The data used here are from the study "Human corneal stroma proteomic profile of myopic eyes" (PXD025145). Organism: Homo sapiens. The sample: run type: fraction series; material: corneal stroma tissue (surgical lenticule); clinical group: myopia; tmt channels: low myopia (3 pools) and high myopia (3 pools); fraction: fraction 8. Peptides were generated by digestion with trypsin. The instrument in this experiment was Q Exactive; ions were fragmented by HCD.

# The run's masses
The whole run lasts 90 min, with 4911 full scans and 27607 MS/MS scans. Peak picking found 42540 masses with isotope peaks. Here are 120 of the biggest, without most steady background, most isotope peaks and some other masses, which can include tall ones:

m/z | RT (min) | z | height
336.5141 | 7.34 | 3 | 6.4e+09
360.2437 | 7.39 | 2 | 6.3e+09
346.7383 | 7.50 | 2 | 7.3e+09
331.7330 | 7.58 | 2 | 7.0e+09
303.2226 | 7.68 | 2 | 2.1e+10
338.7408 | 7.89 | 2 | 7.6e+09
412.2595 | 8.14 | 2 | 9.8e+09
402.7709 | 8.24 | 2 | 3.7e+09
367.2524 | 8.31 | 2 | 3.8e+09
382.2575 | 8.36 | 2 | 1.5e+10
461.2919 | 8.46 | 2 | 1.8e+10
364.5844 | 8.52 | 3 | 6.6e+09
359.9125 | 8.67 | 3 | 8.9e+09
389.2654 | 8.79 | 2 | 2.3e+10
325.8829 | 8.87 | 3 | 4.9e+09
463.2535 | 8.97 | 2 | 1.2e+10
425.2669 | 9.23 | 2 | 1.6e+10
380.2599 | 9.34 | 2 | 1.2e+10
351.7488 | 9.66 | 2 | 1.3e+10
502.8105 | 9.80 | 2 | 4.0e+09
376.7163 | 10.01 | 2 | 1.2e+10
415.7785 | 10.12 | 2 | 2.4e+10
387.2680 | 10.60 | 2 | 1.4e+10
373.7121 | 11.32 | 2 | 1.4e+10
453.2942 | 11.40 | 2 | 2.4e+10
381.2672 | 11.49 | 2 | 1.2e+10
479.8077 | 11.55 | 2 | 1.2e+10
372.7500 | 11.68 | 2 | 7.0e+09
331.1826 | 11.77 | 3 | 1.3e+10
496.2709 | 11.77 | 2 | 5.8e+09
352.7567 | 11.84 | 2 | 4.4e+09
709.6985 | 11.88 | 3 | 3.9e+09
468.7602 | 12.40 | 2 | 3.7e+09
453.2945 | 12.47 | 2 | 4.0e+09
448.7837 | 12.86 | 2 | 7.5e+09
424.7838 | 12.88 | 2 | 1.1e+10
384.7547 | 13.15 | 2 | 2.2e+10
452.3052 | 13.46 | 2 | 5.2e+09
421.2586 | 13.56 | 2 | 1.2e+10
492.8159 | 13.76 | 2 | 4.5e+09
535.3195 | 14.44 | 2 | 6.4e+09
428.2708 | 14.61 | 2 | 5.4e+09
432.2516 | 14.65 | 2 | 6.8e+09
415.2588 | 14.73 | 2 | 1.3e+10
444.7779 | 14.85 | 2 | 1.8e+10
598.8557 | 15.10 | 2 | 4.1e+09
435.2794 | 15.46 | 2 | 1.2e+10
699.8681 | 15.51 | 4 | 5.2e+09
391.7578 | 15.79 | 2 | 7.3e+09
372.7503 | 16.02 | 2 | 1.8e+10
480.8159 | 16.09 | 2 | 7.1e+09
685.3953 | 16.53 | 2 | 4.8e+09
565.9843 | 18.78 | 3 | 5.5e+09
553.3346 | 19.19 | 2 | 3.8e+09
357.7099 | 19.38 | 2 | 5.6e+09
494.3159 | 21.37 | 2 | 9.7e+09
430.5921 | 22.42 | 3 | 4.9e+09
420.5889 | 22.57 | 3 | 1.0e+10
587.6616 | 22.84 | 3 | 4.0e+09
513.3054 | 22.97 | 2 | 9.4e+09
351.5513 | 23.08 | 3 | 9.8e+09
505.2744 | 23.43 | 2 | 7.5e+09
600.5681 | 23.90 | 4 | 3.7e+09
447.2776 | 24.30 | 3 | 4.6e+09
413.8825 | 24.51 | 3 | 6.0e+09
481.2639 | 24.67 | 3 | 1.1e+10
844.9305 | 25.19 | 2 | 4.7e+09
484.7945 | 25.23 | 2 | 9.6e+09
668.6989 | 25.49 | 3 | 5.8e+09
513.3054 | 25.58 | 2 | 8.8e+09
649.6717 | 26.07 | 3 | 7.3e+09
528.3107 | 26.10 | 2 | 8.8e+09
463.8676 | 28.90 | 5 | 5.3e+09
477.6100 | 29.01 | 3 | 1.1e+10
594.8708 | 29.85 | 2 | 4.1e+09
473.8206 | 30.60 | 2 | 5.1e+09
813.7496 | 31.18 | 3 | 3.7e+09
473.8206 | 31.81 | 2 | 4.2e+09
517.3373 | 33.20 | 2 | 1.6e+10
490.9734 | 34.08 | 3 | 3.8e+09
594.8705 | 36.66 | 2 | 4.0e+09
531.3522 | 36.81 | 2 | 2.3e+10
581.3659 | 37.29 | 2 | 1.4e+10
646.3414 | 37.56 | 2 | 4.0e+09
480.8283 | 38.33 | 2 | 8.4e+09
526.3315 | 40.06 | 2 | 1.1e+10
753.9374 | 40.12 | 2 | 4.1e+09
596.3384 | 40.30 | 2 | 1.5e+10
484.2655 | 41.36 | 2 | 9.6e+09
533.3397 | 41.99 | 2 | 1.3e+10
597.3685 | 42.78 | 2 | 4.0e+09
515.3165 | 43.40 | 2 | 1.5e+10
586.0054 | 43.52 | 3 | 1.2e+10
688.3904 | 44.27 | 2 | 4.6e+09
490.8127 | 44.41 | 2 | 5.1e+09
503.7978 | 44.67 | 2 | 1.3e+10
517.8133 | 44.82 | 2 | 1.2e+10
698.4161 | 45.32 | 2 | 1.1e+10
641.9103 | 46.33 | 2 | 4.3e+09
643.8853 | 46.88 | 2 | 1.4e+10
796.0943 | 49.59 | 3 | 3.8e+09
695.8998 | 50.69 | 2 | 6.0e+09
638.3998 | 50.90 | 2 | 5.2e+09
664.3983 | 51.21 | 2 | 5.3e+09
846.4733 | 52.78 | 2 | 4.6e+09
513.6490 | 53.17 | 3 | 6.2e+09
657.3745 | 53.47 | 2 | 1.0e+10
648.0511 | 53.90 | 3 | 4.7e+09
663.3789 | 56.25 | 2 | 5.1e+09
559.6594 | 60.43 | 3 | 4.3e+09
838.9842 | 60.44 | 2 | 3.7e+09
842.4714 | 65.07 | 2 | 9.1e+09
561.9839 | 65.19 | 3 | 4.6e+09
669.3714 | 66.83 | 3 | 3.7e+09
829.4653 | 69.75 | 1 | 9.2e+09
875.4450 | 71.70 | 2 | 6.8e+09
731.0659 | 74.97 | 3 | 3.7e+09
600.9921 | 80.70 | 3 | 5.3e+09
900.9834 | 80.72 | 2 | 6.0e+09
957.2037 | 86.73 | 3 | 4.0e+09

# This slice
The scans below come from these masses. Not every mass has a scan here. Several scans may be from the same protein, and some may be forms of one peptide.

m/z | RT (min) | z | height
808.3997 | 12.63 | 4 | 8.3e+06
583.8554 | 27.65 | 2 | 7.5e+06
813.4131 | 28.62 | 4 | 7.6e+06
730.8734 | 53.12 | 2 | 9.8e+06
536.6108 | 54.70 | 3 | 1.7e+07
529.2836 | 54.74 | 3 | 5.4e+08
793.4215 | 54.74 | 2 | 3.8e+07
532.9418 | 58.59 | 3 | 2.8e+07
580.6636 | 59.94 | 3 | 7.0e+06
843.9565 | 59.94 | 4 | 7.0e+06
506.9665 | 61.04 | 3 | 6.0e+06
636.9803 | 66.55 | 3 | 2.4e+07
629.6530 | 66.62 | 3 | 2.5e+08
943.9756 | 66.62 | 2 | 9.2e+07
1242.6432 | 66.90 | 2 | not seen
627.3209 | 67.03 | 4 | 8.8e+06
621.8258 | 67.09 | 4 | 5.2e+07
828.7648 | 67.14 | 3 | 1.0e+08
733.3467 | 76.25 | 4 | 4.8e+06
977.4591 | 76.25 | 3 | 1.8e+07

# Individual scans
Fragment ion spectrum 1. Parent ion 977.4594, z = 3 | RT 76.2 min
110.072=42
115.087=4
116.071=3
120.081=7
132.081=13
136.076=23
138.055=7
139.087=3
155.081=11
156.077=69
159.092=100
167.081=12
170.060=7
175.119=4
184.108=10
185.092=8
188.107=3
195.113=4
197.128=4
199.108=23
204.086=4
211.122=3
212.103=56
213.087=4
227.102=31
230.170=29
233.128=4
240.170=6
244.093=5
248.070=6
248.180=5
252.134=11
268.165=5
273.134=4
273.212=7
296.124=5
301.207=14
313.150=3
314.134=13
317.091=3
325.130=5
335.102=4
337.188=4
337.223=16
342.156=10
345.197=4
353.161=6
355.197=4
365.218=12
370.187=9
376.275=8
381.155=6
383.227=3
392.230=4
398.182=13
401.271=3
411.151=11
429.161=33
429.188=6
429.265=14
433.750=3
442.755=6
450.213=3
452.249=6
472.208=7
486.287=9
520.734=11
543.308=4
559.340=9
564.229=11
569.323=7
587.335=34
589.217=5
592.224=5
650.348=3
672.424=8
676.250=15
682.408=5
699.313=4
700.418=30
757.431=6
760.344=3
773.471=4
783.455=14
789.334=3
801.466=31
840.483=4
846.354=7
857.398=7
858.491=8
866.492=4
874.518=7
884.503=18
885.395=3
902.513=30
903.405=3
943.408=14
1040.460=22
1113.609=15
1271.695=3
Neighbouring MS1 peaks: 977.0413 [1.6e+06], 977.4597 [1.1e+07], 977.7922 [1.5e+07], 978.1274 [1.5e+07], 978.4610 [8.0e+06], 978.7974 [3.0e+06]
Likeliest peptide: (+229.16)-AQGTLTTPNWPESDYPPGISC(+57.02)SWH (confidence 0.99)
From: Procollagen C-endopeptidase enhancer 1 (PCOLCE, Q15113)
Annotated peaks: 156.077 (y1 +H), 342.156 (y2 +W), 429.188 (y3 +S), 589.217 (y4 +C(+57.02)), 676.250 (y5 +S), 789.334 (y6 +I), 846.354 (y7 +G), 943.408 (y8 +P), 472.208 (y8++), 1040.460 (y9 +P), 520.734 (y9++), 301.207 (b1 +(+229.16)-A), 429.265 (b2 +Q), 486.287 (b3 +G), 587.335 (b4 +T), 700.418 (b5 +L), 801.466 (b6 +T), 902.513 (b7 +T), 1113.609 (b9 +PN), 569.323 (b4-H2O), 682.408 (b5-H2O), 783.455 (b6-H2O), 884.503 (b7-H2O), 273.212 (a1), 401.271 (a2), 559.340 (a4), 672.424 (a5), 773.471 (a6), 874.518 (a7), 155.081 (internal PG), 184.108 (internal PN-CO), 195.113 (internal PP), 199.108 (internal TP), 212.103 (internal PN), 227.102 (internal PE), 248.070 (internal SC(+57.02)), 252.134 (internal PPG), 268.165 (internal PGI), 296.124 (internal PES-H2O), 313.150 (internal TPN), 314.134 (internal PES), 317.091 (internal SC(+57.02)S-H2O), 335.102 (internal SC(+57.02)S), 355.197 (internal PGIS), 365.218 (internal PPGI), 398.182 (internal PNW), 429.161 (internal PESD), 452.249 (internal PPGIS), 592.224 (internal PESDY), 110.072 (imm H), 136.076 (imm Y), 159.092 (imm W), 230.170 (intact tag)

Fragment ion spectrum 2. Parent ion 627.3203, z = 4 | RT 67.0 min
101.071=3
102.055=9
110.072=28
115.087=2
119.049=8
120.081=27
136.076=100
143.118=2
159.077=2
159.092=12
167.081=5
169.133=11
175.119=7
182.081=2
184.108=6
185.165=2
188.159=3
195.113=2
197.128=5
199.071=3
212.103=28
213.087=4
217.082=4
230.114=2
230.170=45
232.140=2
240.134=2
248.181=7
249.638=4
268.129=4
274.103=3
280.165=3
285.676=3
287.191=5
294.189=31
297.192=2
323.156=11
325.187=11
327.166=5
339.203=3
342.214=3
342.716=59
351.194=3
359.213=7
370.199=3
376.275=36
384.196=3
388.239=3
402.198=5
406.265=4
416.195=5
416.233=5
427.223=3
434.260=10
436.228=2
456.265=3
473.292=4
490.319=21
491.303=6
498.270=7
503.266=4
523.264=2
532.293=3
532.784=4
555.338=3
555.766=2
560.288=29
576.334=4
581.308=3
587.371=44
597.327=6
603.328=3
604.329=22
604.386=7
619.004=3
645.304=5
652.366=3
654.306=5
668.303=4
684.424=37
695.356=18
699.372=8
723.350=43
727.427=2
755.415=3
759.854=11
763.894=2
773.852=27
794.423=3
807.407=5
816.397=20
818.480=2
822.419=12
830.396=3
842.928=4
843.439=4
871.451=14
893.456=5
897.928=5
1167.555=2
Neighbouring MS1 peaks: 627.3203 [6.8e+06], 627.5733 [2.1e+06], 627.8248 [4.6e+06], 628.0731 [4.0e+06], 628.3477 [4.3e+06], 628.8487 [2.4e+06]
Likeliest peptide: no reliable match

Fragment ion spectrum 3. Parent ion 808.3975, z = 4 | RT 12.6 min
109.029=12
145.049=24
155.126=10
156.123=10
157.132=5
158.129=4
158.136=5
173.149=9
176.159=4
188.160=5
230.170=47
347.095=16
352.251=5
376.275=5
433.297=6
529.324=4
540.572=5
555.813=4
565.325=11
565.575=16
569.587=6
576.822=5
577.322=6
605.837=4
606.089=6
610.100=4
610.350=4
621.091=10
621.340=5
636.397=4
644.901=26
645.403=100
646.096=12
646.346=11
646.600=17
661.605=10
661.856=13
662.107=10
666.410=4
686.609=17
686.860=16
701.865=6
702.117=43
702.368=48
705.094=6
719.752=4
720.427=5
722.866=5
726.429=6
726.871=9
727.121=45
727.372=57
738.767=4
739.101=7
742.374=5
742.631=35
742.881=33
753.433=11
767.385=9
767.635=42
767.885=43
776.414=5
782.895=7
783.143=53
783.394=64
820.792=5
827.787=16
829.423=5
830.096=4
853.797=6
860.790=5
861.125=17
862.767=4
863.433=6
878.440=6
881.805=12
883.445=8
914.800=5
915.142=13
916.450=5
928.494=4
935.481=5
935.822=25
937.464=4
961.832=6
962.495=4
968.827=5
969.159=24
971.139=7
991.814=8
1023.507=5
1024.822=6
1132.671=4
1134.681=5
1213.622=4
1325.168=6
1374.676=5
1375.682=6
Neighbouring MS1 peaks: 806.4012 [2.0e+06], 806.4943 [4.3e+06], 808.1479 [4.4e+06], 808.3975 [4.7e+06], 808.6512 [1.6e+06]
Likeliest peptide: no reliable match

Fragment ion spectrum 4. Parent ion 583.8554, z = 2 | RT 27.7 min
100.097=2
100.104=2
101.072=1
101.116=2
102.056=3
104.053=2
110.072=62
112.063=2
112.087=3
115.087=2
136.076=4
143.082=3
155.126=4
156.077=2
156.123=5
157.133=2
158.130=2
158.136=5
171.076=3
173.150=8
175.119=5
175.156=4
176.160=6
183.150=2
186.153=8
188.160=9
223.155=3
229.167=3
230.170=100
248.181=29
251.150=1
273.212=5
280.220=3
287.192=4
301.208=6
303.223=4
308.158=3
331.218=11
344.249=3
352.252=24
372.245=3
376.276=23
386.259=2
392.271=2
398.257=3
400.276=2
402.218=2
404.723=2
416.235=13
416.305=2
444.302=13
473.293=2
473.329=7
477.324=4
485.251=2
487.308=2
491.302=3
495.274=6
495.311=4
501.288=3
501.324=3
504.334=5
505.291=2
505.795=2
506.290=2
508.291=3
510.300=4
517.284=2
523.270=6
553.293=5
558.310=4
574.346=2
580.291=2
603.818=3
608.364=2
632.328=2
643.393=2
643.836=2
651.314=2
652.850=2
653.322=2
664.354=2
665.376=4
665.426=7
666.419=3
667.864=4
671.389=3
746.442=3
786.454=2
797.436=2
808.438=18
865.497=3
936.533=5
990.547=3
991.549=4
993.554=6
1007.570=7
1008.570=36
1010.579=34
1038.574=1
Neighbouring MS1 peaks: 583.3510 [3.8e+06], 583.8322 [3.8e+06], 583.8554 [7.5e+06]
Likeliest peptide: (+229.16)-AAYTGPK(+229.16) isolated at M+1 (confidence 0.25) / something unlisted (confidence 0.75)
From: Endogenous retrovirus group K member 113 Pol protein (HERVK_113, P63132) (or a close relative), if the peptide is right
Annotated peaks: 376.276 (y1 +K(+229.16)), 473.329 (y2 +P), 865.497 (y6), 301.208 (b1 +(+229.16)-A), 372.245 (b2 +A), 273.212 (a1), 344.249 (a2), 574.346 (precursor-H2O++), 136.076 (imm Y), 230.170 (intact tag)

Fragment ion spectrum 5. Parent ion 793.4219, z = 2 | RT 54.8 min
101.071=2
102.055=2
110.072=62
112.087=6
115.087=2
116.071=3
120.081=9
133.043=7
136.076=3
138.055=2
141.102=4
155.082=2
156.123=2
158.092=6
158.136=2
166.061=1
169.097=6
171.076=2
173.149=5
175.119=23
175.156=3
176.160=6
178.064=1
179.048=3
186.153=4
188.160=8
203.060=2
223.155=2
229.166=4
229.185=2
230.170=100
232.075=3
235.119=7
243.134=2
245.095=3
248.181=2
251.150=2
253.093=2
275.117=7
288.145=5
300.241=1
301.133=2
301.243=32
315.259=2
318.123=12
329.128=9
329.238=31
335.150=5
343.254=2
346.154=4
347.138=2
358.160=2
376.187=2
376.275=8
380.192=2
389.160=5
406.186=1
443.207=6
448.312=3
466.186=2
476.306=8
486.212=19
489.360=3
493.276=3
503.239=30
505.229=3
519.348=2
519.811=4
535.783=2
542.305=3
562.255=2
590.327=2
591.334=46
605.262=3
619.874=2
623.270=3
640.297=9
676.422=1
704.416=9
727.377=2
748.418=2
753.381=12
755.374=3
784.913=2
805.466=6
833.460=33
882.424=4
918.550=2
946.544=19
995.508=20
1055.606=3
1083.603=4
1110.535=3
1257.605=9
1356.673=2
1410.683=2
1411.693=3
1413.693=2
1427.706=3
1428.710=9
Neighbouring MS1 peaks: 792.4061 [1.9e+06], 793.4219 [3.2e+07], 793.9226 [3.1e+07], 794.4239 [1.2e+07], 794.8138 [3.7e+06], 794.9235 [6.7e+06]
Likeliest peptide: (+229.16)-VFDLELHPAC(+57.02)R (confidence 0.99)
From: Procollagen C-endopeptidase enhancer 1 (PCOLCE, Q15113)
Annotated peaks: 175.119 (y1 +R), 335.150 (y2 +C(+57.02)), 406.186 (y3 +A), 503.239 (y4 +P), 640.297 (y5 +H), 753.381 (y6 +L), 882.424 (y7 +E), 995.508 (y8 +L), 1110.535 (y9 +D), 1257.605 (y10 +F), 329.238 (b1 +(+229.16)-V), 476.306 (b2 +F), 591.334 (b3 +D), 704.416 (b4 +L), 833.460 (b5 +E), 946.544 (b6 +L), 1083.603 (b7 +H), 542.305 (b7++), 158.092 (y1-NH3), 318.123 (y2-NH3), 389.160 (y3-NH3), 486.212 (y4-NH3), 623.270 (y5-NH3), 301.243 (a1), 448.312 (a2), 676.422 (a4), 805.466 (a5), 918.550 (a6), 1055.606 (a7), 784.913 (precursor-NH3++), 141.102 (internal PA-CO), 169.097 (internal PA), 223.155 (internal LH-CO), 232.075 (internal AC(+57.02)), 235.119 (internal HP), 243.134 (internal LE), 251.150 (internal LH), 329.128 (internal PAC(+57.02)), 358.160 (internal DLE), 376.187 (internal FDL), 380.192 (internal ELH), 466.186 (internal HPAC(+57.02)), 493.276 (internal LELH), 505.229 (internal FDLE), 102.055 (imm E), 110.072 (imm H), 112.087 (imm R-NH3), 120.081 (imm F), 133.043 (imm C(cam)), 230.170 (intact tag)

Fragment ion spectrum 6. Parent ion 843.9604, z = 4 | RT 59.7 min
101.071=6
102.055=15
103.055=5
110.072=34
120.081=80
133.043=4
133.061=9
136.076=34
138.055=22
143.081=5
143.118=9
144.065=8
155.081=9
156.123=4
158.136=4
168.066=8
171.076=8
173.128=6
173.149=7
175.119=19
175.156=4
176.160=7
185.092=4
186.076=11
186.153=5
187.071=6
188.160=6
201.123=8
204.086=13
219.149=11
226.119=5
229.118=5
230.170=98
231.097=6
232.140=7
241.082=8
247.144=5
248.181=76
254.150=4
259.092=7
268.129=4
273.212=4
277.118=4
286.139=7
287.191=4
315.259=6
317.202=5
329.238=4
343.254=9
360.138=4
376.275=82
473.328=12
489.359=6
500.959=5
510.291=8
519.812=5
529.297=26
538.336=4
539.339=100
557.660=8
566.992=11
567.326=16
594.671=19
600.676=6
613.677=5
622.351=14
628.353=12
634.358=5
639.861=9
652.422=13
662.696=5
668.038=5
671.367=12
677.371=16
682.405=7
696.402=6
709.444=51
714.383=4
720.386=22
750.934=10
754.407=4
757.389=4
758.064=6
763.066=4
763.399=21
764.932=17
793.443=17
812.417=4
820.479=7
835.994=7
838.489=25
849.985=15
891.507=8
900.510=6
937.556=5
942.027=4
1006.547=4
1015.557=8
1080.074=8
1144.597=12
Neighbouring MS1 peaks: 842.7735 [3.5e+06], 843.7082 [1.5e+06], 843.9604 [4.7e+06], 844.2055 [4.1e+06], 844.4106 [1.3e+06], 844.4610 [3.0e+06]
Likeliest peptide: no confident match

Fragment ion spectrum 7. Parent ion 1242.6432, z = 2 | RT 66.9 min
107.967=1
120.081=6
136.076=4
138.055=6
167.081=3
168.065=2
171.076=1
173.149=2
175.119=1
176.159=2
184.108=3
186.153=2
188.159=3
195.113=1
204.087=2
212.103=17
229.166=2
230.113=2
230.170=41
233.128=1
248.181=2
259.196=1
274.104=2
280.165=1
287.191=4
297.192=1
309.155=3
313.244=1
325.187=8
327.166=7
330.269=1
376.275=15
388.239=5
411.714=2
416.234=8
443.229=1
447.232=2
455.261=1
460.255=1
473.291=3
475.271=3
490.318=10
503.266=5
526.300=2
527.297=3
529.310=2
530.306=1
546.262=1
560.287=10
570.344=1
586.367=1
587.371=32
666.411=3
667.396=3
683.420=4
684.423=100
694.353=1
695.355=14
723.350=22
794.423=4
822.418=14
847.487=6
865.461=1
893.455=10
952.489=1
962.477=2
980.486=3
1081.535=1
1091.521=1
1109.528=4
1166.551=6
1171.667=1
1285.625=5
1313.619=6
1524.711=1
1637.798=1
Likeliest peptide: (+229.16)-GESGYVASEGFPNLYPPNK(+229.16) (confidence 0.99)
From: Procollagen C-endopeptidase enhancer 1 (PCOLCE, Q15113)
Annotated peaks: 376.275 (y1 +K(+229.16)), 490.318 (y2 +N), 587.371 (y3 +P), 684.423 (y4 +P), 847.487 (y5 +Y), 1171.667 (y8 +PNL), 287.191 (b1 +(+229.16)-G), 416.234 (b2 +E), 503.266 (b3 +S), 560.287 (b4 +G), 723.350 (b5 +Y), 822.418 (b6 +V), 893.455 (b7 +A), 980.486 (b8 +S), 1109.528 (b9 +E), 1166.551 (b10 +G), 1313.619 (b11 +F), 1524.711 (b13 +PN), 1637.798 (b14 +L), 473.291 (y2-NH3), 570.344 (y3-NH3), 666.411 (y4-H2O), 667.396 (y4-NH3), 962.477 (b8-H2O), 1091.521 (b9-H2O), 259.196 (a1), 388.239 (a2), 475.271 (a3), 695.355 (a5), 794.423 (a6), 865.461 (a7), 952.489 (a8), 1081.535 (a9), 1285.625 (a11), 184.108 (internal PN-CO), 195.113 (internal PP), 212.103 (internal PN), 274.104 (internal ESG), 309.155 (internal PPN), 325.187 (internal PNL), 120.081 (imm F), 136.076 (imm Y), 230.170 (intact tag)

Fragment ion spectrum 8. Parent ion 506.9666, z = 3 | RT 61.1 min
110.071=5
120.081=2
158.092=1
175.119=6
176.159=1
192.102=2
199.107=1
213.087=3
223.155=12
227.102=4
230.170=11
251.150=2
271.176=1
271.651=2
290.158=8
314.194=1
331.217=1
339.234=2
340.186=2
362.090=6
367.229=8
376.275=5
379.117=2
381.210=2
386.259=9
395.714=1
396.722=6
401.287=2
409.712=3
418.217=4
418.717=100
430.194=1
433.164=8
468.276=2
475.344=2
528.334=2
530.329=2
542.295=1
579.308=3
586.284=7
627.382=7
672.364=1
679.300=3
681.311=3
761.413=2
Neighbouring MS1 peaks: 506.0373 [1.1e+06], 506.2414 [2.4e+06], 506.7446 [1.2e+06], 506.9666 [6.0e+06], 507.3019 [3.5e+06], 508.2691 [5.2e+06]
Likeliest peptide: (+229.16)-HPDLSIPELLR (confidence 0.99)
From: Afamin (AFM, P43652)
Annotated peaks: 175.119 (y1 +R), 401.287 (y3 +LL), 530.329 (y4 +E), 627.382 (y5 +P), 314.194 (y5++), 367.229 (b1 +(+229.16)-H), 579.308 (b3 +PD), 290.158 (b3++), 158.092 (y1-NH3), 271.176 (y2-NH3), 761.413 (b5-H2O), 381.210 (b5-H2O++), 339.234 (a1), 110.071 (imm H), 230.170 (intact tag)

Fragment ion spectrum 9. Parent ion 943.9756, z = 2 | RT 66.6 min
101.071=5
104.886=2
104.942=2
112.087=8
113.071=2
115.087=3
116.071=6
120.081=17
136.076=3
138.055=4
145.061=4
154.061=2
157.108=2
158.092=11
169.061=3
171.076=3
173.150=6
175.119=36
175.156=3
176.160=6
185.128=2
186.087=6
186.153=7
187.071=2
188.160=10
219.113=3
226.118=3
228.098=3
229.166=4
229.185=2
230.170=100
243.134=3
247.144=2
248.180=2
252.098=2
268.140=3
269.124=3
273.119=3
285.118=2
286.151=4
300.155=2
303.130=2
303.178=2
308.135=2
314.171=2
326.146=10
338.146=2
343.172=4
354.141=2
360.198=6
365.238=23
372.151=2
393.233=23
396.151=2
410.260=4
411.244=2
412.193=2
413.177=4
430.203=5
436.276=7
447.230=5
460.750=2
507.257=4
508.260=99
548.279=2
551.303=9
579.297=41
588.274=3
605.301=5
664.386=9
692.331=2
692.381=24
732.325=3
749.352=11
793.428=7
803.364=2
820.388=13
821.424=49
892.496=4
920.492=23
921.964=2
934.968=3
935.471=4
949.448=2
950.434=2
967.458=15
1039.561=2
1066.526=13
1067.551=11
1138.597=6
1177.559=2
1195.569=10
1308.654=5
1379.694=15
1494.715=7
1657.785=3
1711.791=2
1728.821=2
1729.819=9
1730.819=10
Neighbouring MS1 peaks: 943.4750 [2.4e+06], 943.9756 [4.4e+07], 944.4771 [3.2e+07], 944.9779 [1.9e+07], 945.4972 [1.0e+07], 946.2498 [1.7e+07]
Likeliest peptide: (+229.16)-YDALEVFAGSGTSGQR (confidence 0.99)
From: Procollagen C-endopeptidase enhancer 1 (PCOLCE, Q15113)
Annotated peaks: 175.119 (y1 +R), 303.178 (y2 +Q), 360.198 (y3 +G), 447.230 (y4 +S), 548.279 (y5 +T), 605.301 (y6 +G), 692.331 (y7 +S), 749.352 (y8 +G), 820.388 (y9 +A), 967.458 (y10 +F), 1066.526 (y11 +V), 1195.569 (y12 +E), 1308.654 (y13 +L), 1379.694 (y14 +A), 1494.715 (y15 +D), 393.233 (b1 +(+229.16)-Y), 508.260 (b2 +D), 579.297 (b3 +A), 692.381 (b4 +L), 821.424 (b5 +E), 920.492 (b6 +V), 1067.551 (b7 +F), 1138.597 (b8 +A), 157.108 (y1-H2O), 158.092 (y1-NH3), 286.151 (y2-NH3), 343.172 (y3-NH3), 430.203 (y4-NH3), 588.274 (y6-NH3), 732.325 (y8-NH3), 803.364 (y9-NH3), 949.448 (y10-H2O), 950.434 (y10-NH3), 1177.559 (y12-H2O), 365.238 (a1), 551.303 (a3), 664.386 (a4), 793.428 (a5), 892.496 (a6), 1039.561 (a7), 934.968 (precursor-H2O++), 145.061 (internal GS), 185.128 (internal AL), 186.087 (internal GQ), 187.071 (internal DA), 219.113 (internal FA), 243.134 (internal LE), 247.144 (internal VF), 273.119 (internal SGQ), 300.155 (internal DAL), 303.130 (internal GSGT), 314.171 (internal ALE), 101.071 (imm Q), 112.087 (imm R-NH3), 120.081 (imm F), 136.076 (imm Y), 230.170 (intact tag), 935.471 (precursor-H2O++ M+1)

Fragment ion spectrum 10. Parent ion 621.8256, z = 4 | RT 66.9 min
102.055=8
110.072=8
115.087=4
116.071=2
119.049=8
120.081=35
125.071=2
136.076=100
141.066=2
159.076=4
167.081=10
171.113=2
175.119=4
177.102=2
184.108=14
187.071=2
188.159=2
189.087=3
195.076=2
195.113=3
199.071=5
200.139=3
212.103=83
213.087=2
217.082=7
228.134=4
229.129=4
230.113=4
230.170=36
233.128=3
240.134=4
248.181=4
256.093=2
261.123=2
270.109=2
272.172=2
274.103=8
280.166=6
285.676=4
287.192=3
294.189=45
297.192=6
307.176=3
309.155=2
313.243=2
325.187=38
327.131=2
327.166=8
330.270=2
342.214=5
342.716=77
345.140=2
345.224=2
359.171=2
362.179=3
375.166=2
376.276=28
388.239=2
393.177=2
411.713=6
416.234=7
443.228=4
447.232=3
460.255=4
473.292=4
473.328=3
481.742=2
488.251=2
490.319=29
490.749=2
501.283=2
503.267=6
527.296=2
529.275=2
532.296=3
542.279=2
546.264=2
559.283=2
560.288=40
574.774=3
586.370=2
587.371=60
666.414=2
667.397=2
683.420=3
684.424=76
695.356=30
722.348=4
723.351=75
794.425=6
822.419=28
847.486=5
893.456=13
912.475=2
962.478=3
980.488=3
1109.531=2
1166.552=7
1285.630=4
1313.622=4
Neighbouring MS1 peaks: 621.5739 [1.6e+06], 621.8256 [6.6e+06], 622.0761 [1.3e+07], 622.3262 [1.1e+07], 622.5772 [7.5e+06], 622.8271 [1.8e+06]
Same neutral mass as scan 7, at another charge and at about the same time. The peaks in common include scan 7's b9, b10, b11, y1, y2, y3, y4 and y5.
Likeliest peptide: (+229.16)-GESGYVASEGFPNLYPPNK(+229.16) (confidence 0.99)
From: Procollagen C-endopeptidase enhancer 1 (PCOLCE, Q15113)
Annotated peaks: 376.276 (y1 +K(+229.16)), 490.319 (y2 +N), 587.371 (y3 +P), 294.189 (y3++), 684.424 (y4 +P), 342.716 (y4++), 847.486 (y5 +Y), 287.192 (b1 +(+229.16)-G), 416.234 (b2 +E), 503.267 (b3 +S), 560.288 (b4 +G), 723.351 (b5 +Y), 822.419 (b6 +V), 893.456 (b7 +A), 980.488 (b8 +S), 1109.531 (b9 +E), 1166.552 (b10 +G), 1313.622 (b11 +F), 473.292 (y2-NH3), 285.676 (y3-NH3++), 666.414 (y4-H2O), 667.397 (y4-NH3), 542.279 (b4-H2O), 962.478 (b8-H2O), 388.239 (a2), 532.296 (a4), 695.356 (a5), 794.425 (a6), 1285.630 (a11), 141.066 (internal AS-H2O), 159.076 (internal AS), 171.113 (internal VA), 184.108 (internal PN-CO), 187.071 (internal EG), 189.087 (internal ES-CO), 195.113 (internal PP), 199.071 (internal ES-H2O), 200.139 (internal NL-CO), 212.103 (internal PN), 217.082 (internal ES), 228.134 (internal NL), 233.128 (internal YP-CO), 256.093 (internal ESG-H2O), 261.123 (internal YP), 274.103 (internal ESG), 309.155 (internal PPN), 325.187 (internal PNL), 345.140 (internal ASEG), 359.171 (internal FPN), 488.251 (internal PNLY), 102.055 (imm E), 120.081 (imm F), 136.076 (imm Y), 230.170 (intact tag)

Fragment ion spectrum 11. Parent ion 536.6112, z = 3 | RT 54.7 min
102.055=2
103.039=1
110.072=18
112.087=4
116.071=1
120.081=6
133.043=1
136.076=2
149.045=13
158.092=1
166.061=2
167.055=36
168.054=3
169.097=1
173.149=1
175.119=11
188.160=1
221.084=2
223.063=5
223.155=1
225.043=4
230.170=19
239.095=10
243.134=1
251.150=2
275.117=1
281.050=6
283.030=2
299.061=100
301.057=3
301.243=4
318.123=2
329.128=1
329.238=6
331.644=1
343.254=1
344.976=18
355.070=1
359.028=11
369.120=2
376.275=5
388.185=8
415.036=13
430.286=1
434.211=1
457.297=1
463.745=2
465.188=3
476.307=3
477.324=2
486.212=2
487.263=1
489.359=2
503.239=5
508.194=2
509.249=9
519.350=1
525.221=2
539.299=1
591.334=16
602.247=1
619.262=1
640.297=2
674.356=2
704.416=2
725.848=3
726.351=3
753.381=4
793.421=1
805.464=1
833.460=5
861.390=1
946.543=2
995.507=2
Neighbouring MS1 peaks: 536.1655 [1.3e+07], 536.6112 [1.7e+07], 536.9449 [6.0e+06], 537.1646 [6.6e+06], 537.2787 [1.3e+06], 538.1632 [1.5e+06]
Likeliest peptide: not identified

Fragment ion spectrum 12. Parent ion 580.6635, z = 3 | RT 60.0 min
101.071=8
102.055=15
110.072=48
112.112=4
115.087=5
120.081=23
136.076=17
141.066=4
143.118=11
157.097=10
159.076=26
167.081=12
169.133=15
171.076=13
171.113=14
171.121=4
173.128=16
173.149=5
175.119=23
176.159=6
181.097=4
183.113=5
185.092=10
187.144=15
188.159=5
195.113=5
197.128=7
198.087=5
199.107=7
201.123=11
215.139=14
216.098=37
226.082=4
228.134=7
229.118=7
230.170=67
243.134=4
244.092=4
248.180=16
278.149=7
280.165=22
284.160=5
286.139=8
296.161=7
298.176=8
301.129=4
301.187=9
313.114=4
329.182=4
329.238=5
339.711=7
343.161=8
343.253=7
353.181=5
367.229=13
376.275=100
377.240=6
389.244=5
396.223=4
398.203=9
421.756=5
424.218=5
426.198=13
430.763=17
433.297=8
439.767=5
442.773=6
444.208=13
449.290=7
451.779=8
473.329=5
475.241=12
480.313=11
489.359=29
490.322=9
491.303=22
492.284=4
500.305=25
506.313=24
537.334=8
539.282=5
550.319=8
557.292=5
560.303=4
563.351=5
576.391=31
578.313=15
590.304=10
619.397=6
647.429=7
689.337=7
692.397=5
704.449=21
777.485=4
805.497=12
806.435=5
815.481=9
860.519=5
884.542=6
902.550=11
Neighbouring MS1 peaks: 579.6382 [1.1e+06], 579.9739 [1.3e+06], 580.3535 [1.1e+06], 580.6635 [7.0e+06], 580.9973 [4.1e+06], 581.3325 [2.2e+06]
Likeliest peptide: TGGLDLPSPPTGASLK(+229.16) (confidence 0.99)
From: Procollagen C-endopeptidase enhancer 1 (PCOLCE, Q15113)
Annotated peaks: 376.275 (y1 +K(+229.16)), 489.359 (y2 +L), 576.391 (y3 +S), 647.429 (y4 +A), 704.449 (y5 +G), 805.497 (y6 +T), 902.550 (y7 +P), 451.779 (y7++), 500.305 (y8++ +P), 159.076 (b2 +TG), 216.098 (b3 +G), 329.182 (b4 +L), 444.208 (b5 +D), 557.292 (b6 +L), 884.542 (y7-H2O), 442.773 (y7-H2O++), 491.303 (y8-H2O++), 141.066 (b2-H2O), 198.087 (b3-H2O), 426.198 (b5-H2O), 539.282 (b6-H2O), 301.187 (a4), 228.134 (internal GGL), 278.149 (internal PPT-H2O), 280.165 (internal LPS-H2O), 286.139 (internal GLD), 296.161 (internal PPT), 298.176 (internal LPS), 343.161 (internal GGLD), 353.181 (internal PPTG), 424.218 (internal PPTGA), 230.170 (intact tag)

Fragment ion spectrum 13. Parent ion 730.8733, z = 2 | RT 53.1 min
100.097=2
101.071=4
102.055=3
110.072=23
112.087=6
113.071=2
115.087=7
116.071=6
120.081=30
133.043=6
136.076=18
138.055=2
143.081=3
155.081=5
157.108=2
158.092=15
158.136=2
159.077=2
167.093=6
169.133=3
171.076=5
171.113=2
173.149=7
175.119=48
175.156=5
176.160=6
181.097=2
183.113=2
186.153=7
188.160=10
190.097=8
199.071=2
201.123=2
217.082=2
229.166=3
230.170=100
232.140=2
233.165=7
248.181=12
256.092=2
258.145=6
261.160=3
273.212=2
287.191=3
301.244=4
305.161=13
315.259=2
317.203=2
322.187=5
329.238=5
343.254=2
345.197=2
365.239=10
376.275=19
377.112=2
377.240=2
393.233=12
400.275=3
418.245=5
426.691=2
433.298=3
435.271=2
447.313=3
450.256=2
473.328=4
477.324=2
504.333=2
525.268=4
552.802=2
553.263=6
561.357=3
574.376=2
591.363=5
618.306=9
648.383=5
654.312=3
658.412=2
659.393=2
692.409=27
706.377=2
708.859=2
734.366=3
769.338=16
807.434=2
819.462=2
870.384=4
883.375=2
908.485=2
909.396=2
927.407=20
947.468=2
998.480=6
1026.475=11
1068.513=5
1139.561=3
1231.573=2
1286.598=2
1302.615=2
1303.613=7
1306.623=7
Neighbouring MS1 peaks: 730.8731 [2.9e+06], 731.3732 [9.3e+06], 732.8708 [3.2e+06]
Likeliest peptide: (+229.16)-YC(+57.02)TDTGVLFR (confidence 0.99)
From: Xaa-Pro dipeptidase (PEPD, P12955)
Annotated peaks: 175.119 (y1 +R), 322.187 (y2 +F), 435.271 (y3 +L), 591.363 (y5 +GV), 692.409 (y6 +T), 807.434 (y7 +D), 908.485 (y8 +T), 1068.513 (y9 +C(+57.02)), 393.233 (b1 +(+229.16)-Y), 553.263 (b2 +C(+57.02)), 654.312 (b3 +T), 769.338 (b4 +D), 870.384 (b5 +T), 927.407 (b6 +G), 1026.475 (b7 +V), 1139.561 (b8 +L), 157.108 (y1-H2O), 158.092 (y1-NH3), 305.161 (y2-NH3), 418.245 (y3-NH3), 909.396 (b6-H2O), 365.239 (a1), 525.268 (a2), 998.480 (a7), 258.145 (internal TGV), 377.112 (internal C(+57.02)TD), 112.087 (imm R-NH3), 120.081 (imm F), 133.043 (imm C(cam)), 136.076 (imm Y), 230.170 (intact tag)

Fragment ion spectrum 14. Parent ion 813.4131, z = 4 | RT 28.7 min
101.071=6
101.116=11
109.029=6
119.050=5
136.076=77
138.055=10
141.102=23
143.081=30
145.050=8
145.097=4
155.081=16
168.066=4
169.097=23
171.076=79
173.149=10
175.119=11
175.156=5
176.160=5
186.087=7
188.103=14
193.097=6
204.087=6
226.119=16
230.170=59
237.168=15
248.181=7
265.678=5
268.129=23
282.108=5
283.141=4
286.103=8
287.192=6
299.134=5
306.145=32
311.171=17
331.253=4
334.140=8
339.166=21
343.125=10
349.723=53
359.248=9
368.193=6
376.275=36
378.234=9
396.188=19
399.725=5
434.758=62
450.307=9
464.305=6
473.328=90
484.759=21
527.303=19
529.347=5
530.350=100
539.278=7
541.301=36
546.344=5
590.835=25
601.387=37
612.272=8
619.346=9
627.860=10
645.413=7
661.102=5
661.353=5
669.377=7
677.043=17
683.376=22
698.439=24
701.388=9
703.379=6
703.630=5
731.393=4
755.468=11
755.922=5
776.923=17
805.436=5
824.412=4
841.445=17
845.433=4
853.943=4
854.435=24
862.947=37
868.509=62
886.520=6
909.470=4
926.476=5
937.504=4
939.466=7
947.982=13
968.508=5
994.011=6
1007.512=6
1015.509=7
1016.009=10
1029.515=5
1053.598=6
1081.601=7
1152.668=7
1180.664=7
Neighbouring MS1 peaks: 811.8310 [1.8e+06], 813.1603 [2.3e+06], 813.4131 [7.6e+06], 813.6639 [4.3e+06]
Likeliest peptide: unknown

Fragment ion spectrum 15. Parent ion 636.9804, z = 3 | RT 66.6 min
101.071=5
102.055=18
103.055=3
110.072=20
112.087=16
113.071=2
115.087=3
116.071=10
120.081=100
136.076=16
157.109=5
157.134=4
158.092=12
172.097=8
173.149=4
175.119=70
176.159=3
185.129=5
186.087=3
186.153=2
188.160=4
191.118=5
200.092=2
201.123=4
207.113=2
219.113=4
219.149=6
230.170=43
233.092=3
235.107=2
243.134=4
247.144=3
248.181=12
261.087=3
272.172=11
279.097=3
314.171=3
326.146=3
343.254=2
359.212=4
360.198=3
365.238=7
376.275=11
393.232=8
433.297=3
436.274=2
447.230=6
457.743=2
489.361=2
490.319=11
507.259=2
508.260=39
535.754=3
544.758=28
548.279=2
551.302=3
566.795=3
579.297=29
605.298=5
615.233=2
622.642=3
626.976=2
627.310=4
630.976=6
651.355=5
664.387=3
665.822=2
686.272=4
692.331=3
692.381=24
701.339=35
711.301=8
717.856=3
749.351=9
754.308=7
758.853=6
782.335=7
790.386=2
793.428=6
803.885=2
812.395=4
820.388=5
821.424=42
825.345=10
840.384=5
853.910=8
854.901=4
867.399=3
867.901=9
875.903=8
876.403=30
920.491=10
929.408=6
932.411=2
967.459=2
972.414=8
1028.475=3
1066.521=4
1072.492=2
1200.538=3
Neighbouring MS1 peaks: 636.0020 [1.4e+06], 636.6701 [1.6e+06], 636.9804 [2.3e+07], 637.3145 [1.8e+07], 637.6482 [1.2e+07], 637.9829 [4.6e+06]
Compared with scan 9, this peptide measures about 21.98 Da heavier. Shared peaks include that scan's y4, y5, y6, y7, y8, y9, y10 and y11.
Likeliest peptide: (+229.16)-YDALEVFAGSGTSGQR + a sodium ion in place of a proton (+21.982 Da) (site open) (confidence 0.90)
From: Procollagen C-endopeptidase enhancer 1 (PCOLCE, Q15113)
Annotated peaks: 175.119 (y1 +R), 360.198 (y3 +GQ), 447.230 (y4 +S), 548.279 (y5 +T), 605.298 (y6 +G), 692.331 (y7 +S), 749.351 (y8 +G), 820.388 (y9 +A), 967.459 (y10 +F), 1066.521 (y11 +V), 665.822 (y13++ +LE(+21.98)), 701.339 (y14++ +A), 758.853 (y15++ +D), 393.232 (b1 +(+229.16)-Y), 508.260 (b2 +D), 579.297 (b3 +A), 692.381 (b4 +L), 157.109 (y1-H2O), 158.092 (y1-NH3), 365.238 (a1), 551.302 (a3), 664.387 (a4), 630.976 (precursor-H2O+++), 157.134 (internal AL-CO), 185.129 (internal AL), 186.087 (internal GQ), 191.118 (internal FA-CO), 219.113 (internal FA), 219.149 (internal VF-CO), 247.144 (internal VF), 101.071 (imm Q), 112.087 (imm R-NH3), 120.081 (imm F), 136.076 (imm Y), 230.170 (intact tag)

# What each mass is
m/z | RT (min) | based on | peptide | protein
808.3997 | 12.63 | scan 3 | not assigned | -
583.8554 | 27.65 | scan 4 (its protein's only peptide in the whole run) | (+229.16)-AAYTGPK(+229.16) isolated at M+1 (only a guess) | HERVK_113 (or a close relative), if the peptide is right (rests on one peptide)
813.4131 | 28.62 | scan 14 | not assigned | -
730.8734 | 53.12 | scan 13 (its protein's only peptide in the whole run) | (+229.16)-YC(+57.02)TDTGVLFR | PEPD (rests on one peptide)
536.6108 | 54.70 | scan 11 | not assigned | -
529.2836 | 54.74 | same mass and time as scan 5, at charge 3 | (+229.16)-VFDLELHPAC(+57.02)R | PCOLCE
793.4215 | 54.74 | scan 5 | (+229.16)-VFDLELHPAC(+57.02)R | PCOLCE
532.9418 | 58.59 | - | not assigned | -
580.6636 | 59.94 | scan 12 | TGGLDLPSPPTGASLK(+229.16) | PCOLCE
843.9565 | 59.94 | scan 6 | not assigned | -
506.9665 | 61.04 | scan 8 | (+229.16)-HPDLSIPELLR | AFM
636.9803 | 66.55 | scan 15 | (+229.16)-YDALEVFAGSGTSGQR, carrying a sodium ion in place of a proton (+21.982 Da) at an undetermined site | PCOLCE
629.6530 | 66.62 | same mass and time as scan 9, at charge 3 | (+229.16)-YDALEVFAGSGTSGQR | PCOLCE
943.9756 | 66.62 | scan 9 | (+229.16)-YDALEVFAGSGTSGQR | PCOLCE
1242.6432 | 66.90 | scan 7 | (+229.16)-GESGYVASEGFPNLYPPNK(+229.16) | PCOLCE
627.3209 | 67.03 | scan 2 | not assigned | -
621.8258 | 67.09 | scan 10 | (+229.16)-GESGYVASEGFPNLYPPNK(+229.16) | PCOLCE
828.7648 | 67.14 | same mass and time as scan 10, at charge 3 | (+229.16)-GESGYVASEGFPNLYPPNK(+229.16) | PCOLCE
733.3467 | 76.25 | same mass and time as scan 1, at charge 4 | (+229.16)-AQGTLTTPNWPESDYPPGISC(+57.02)SWH | PCOLCE
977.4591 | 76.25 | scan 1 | (+229.16)-AQGTLTTPNWPESDYPPGISC(+57.02)SWH | PCOLCE

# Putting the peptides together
- Scans 1, 5, 7, 9, 10, 12 and 15: 5 peptides of Procollagen C-endopeptidase enhancer 1 (PCOLCE, Q15113). These scans cover residues 43-61, 81-107, 166-189 and 366-381 of its 449 residues.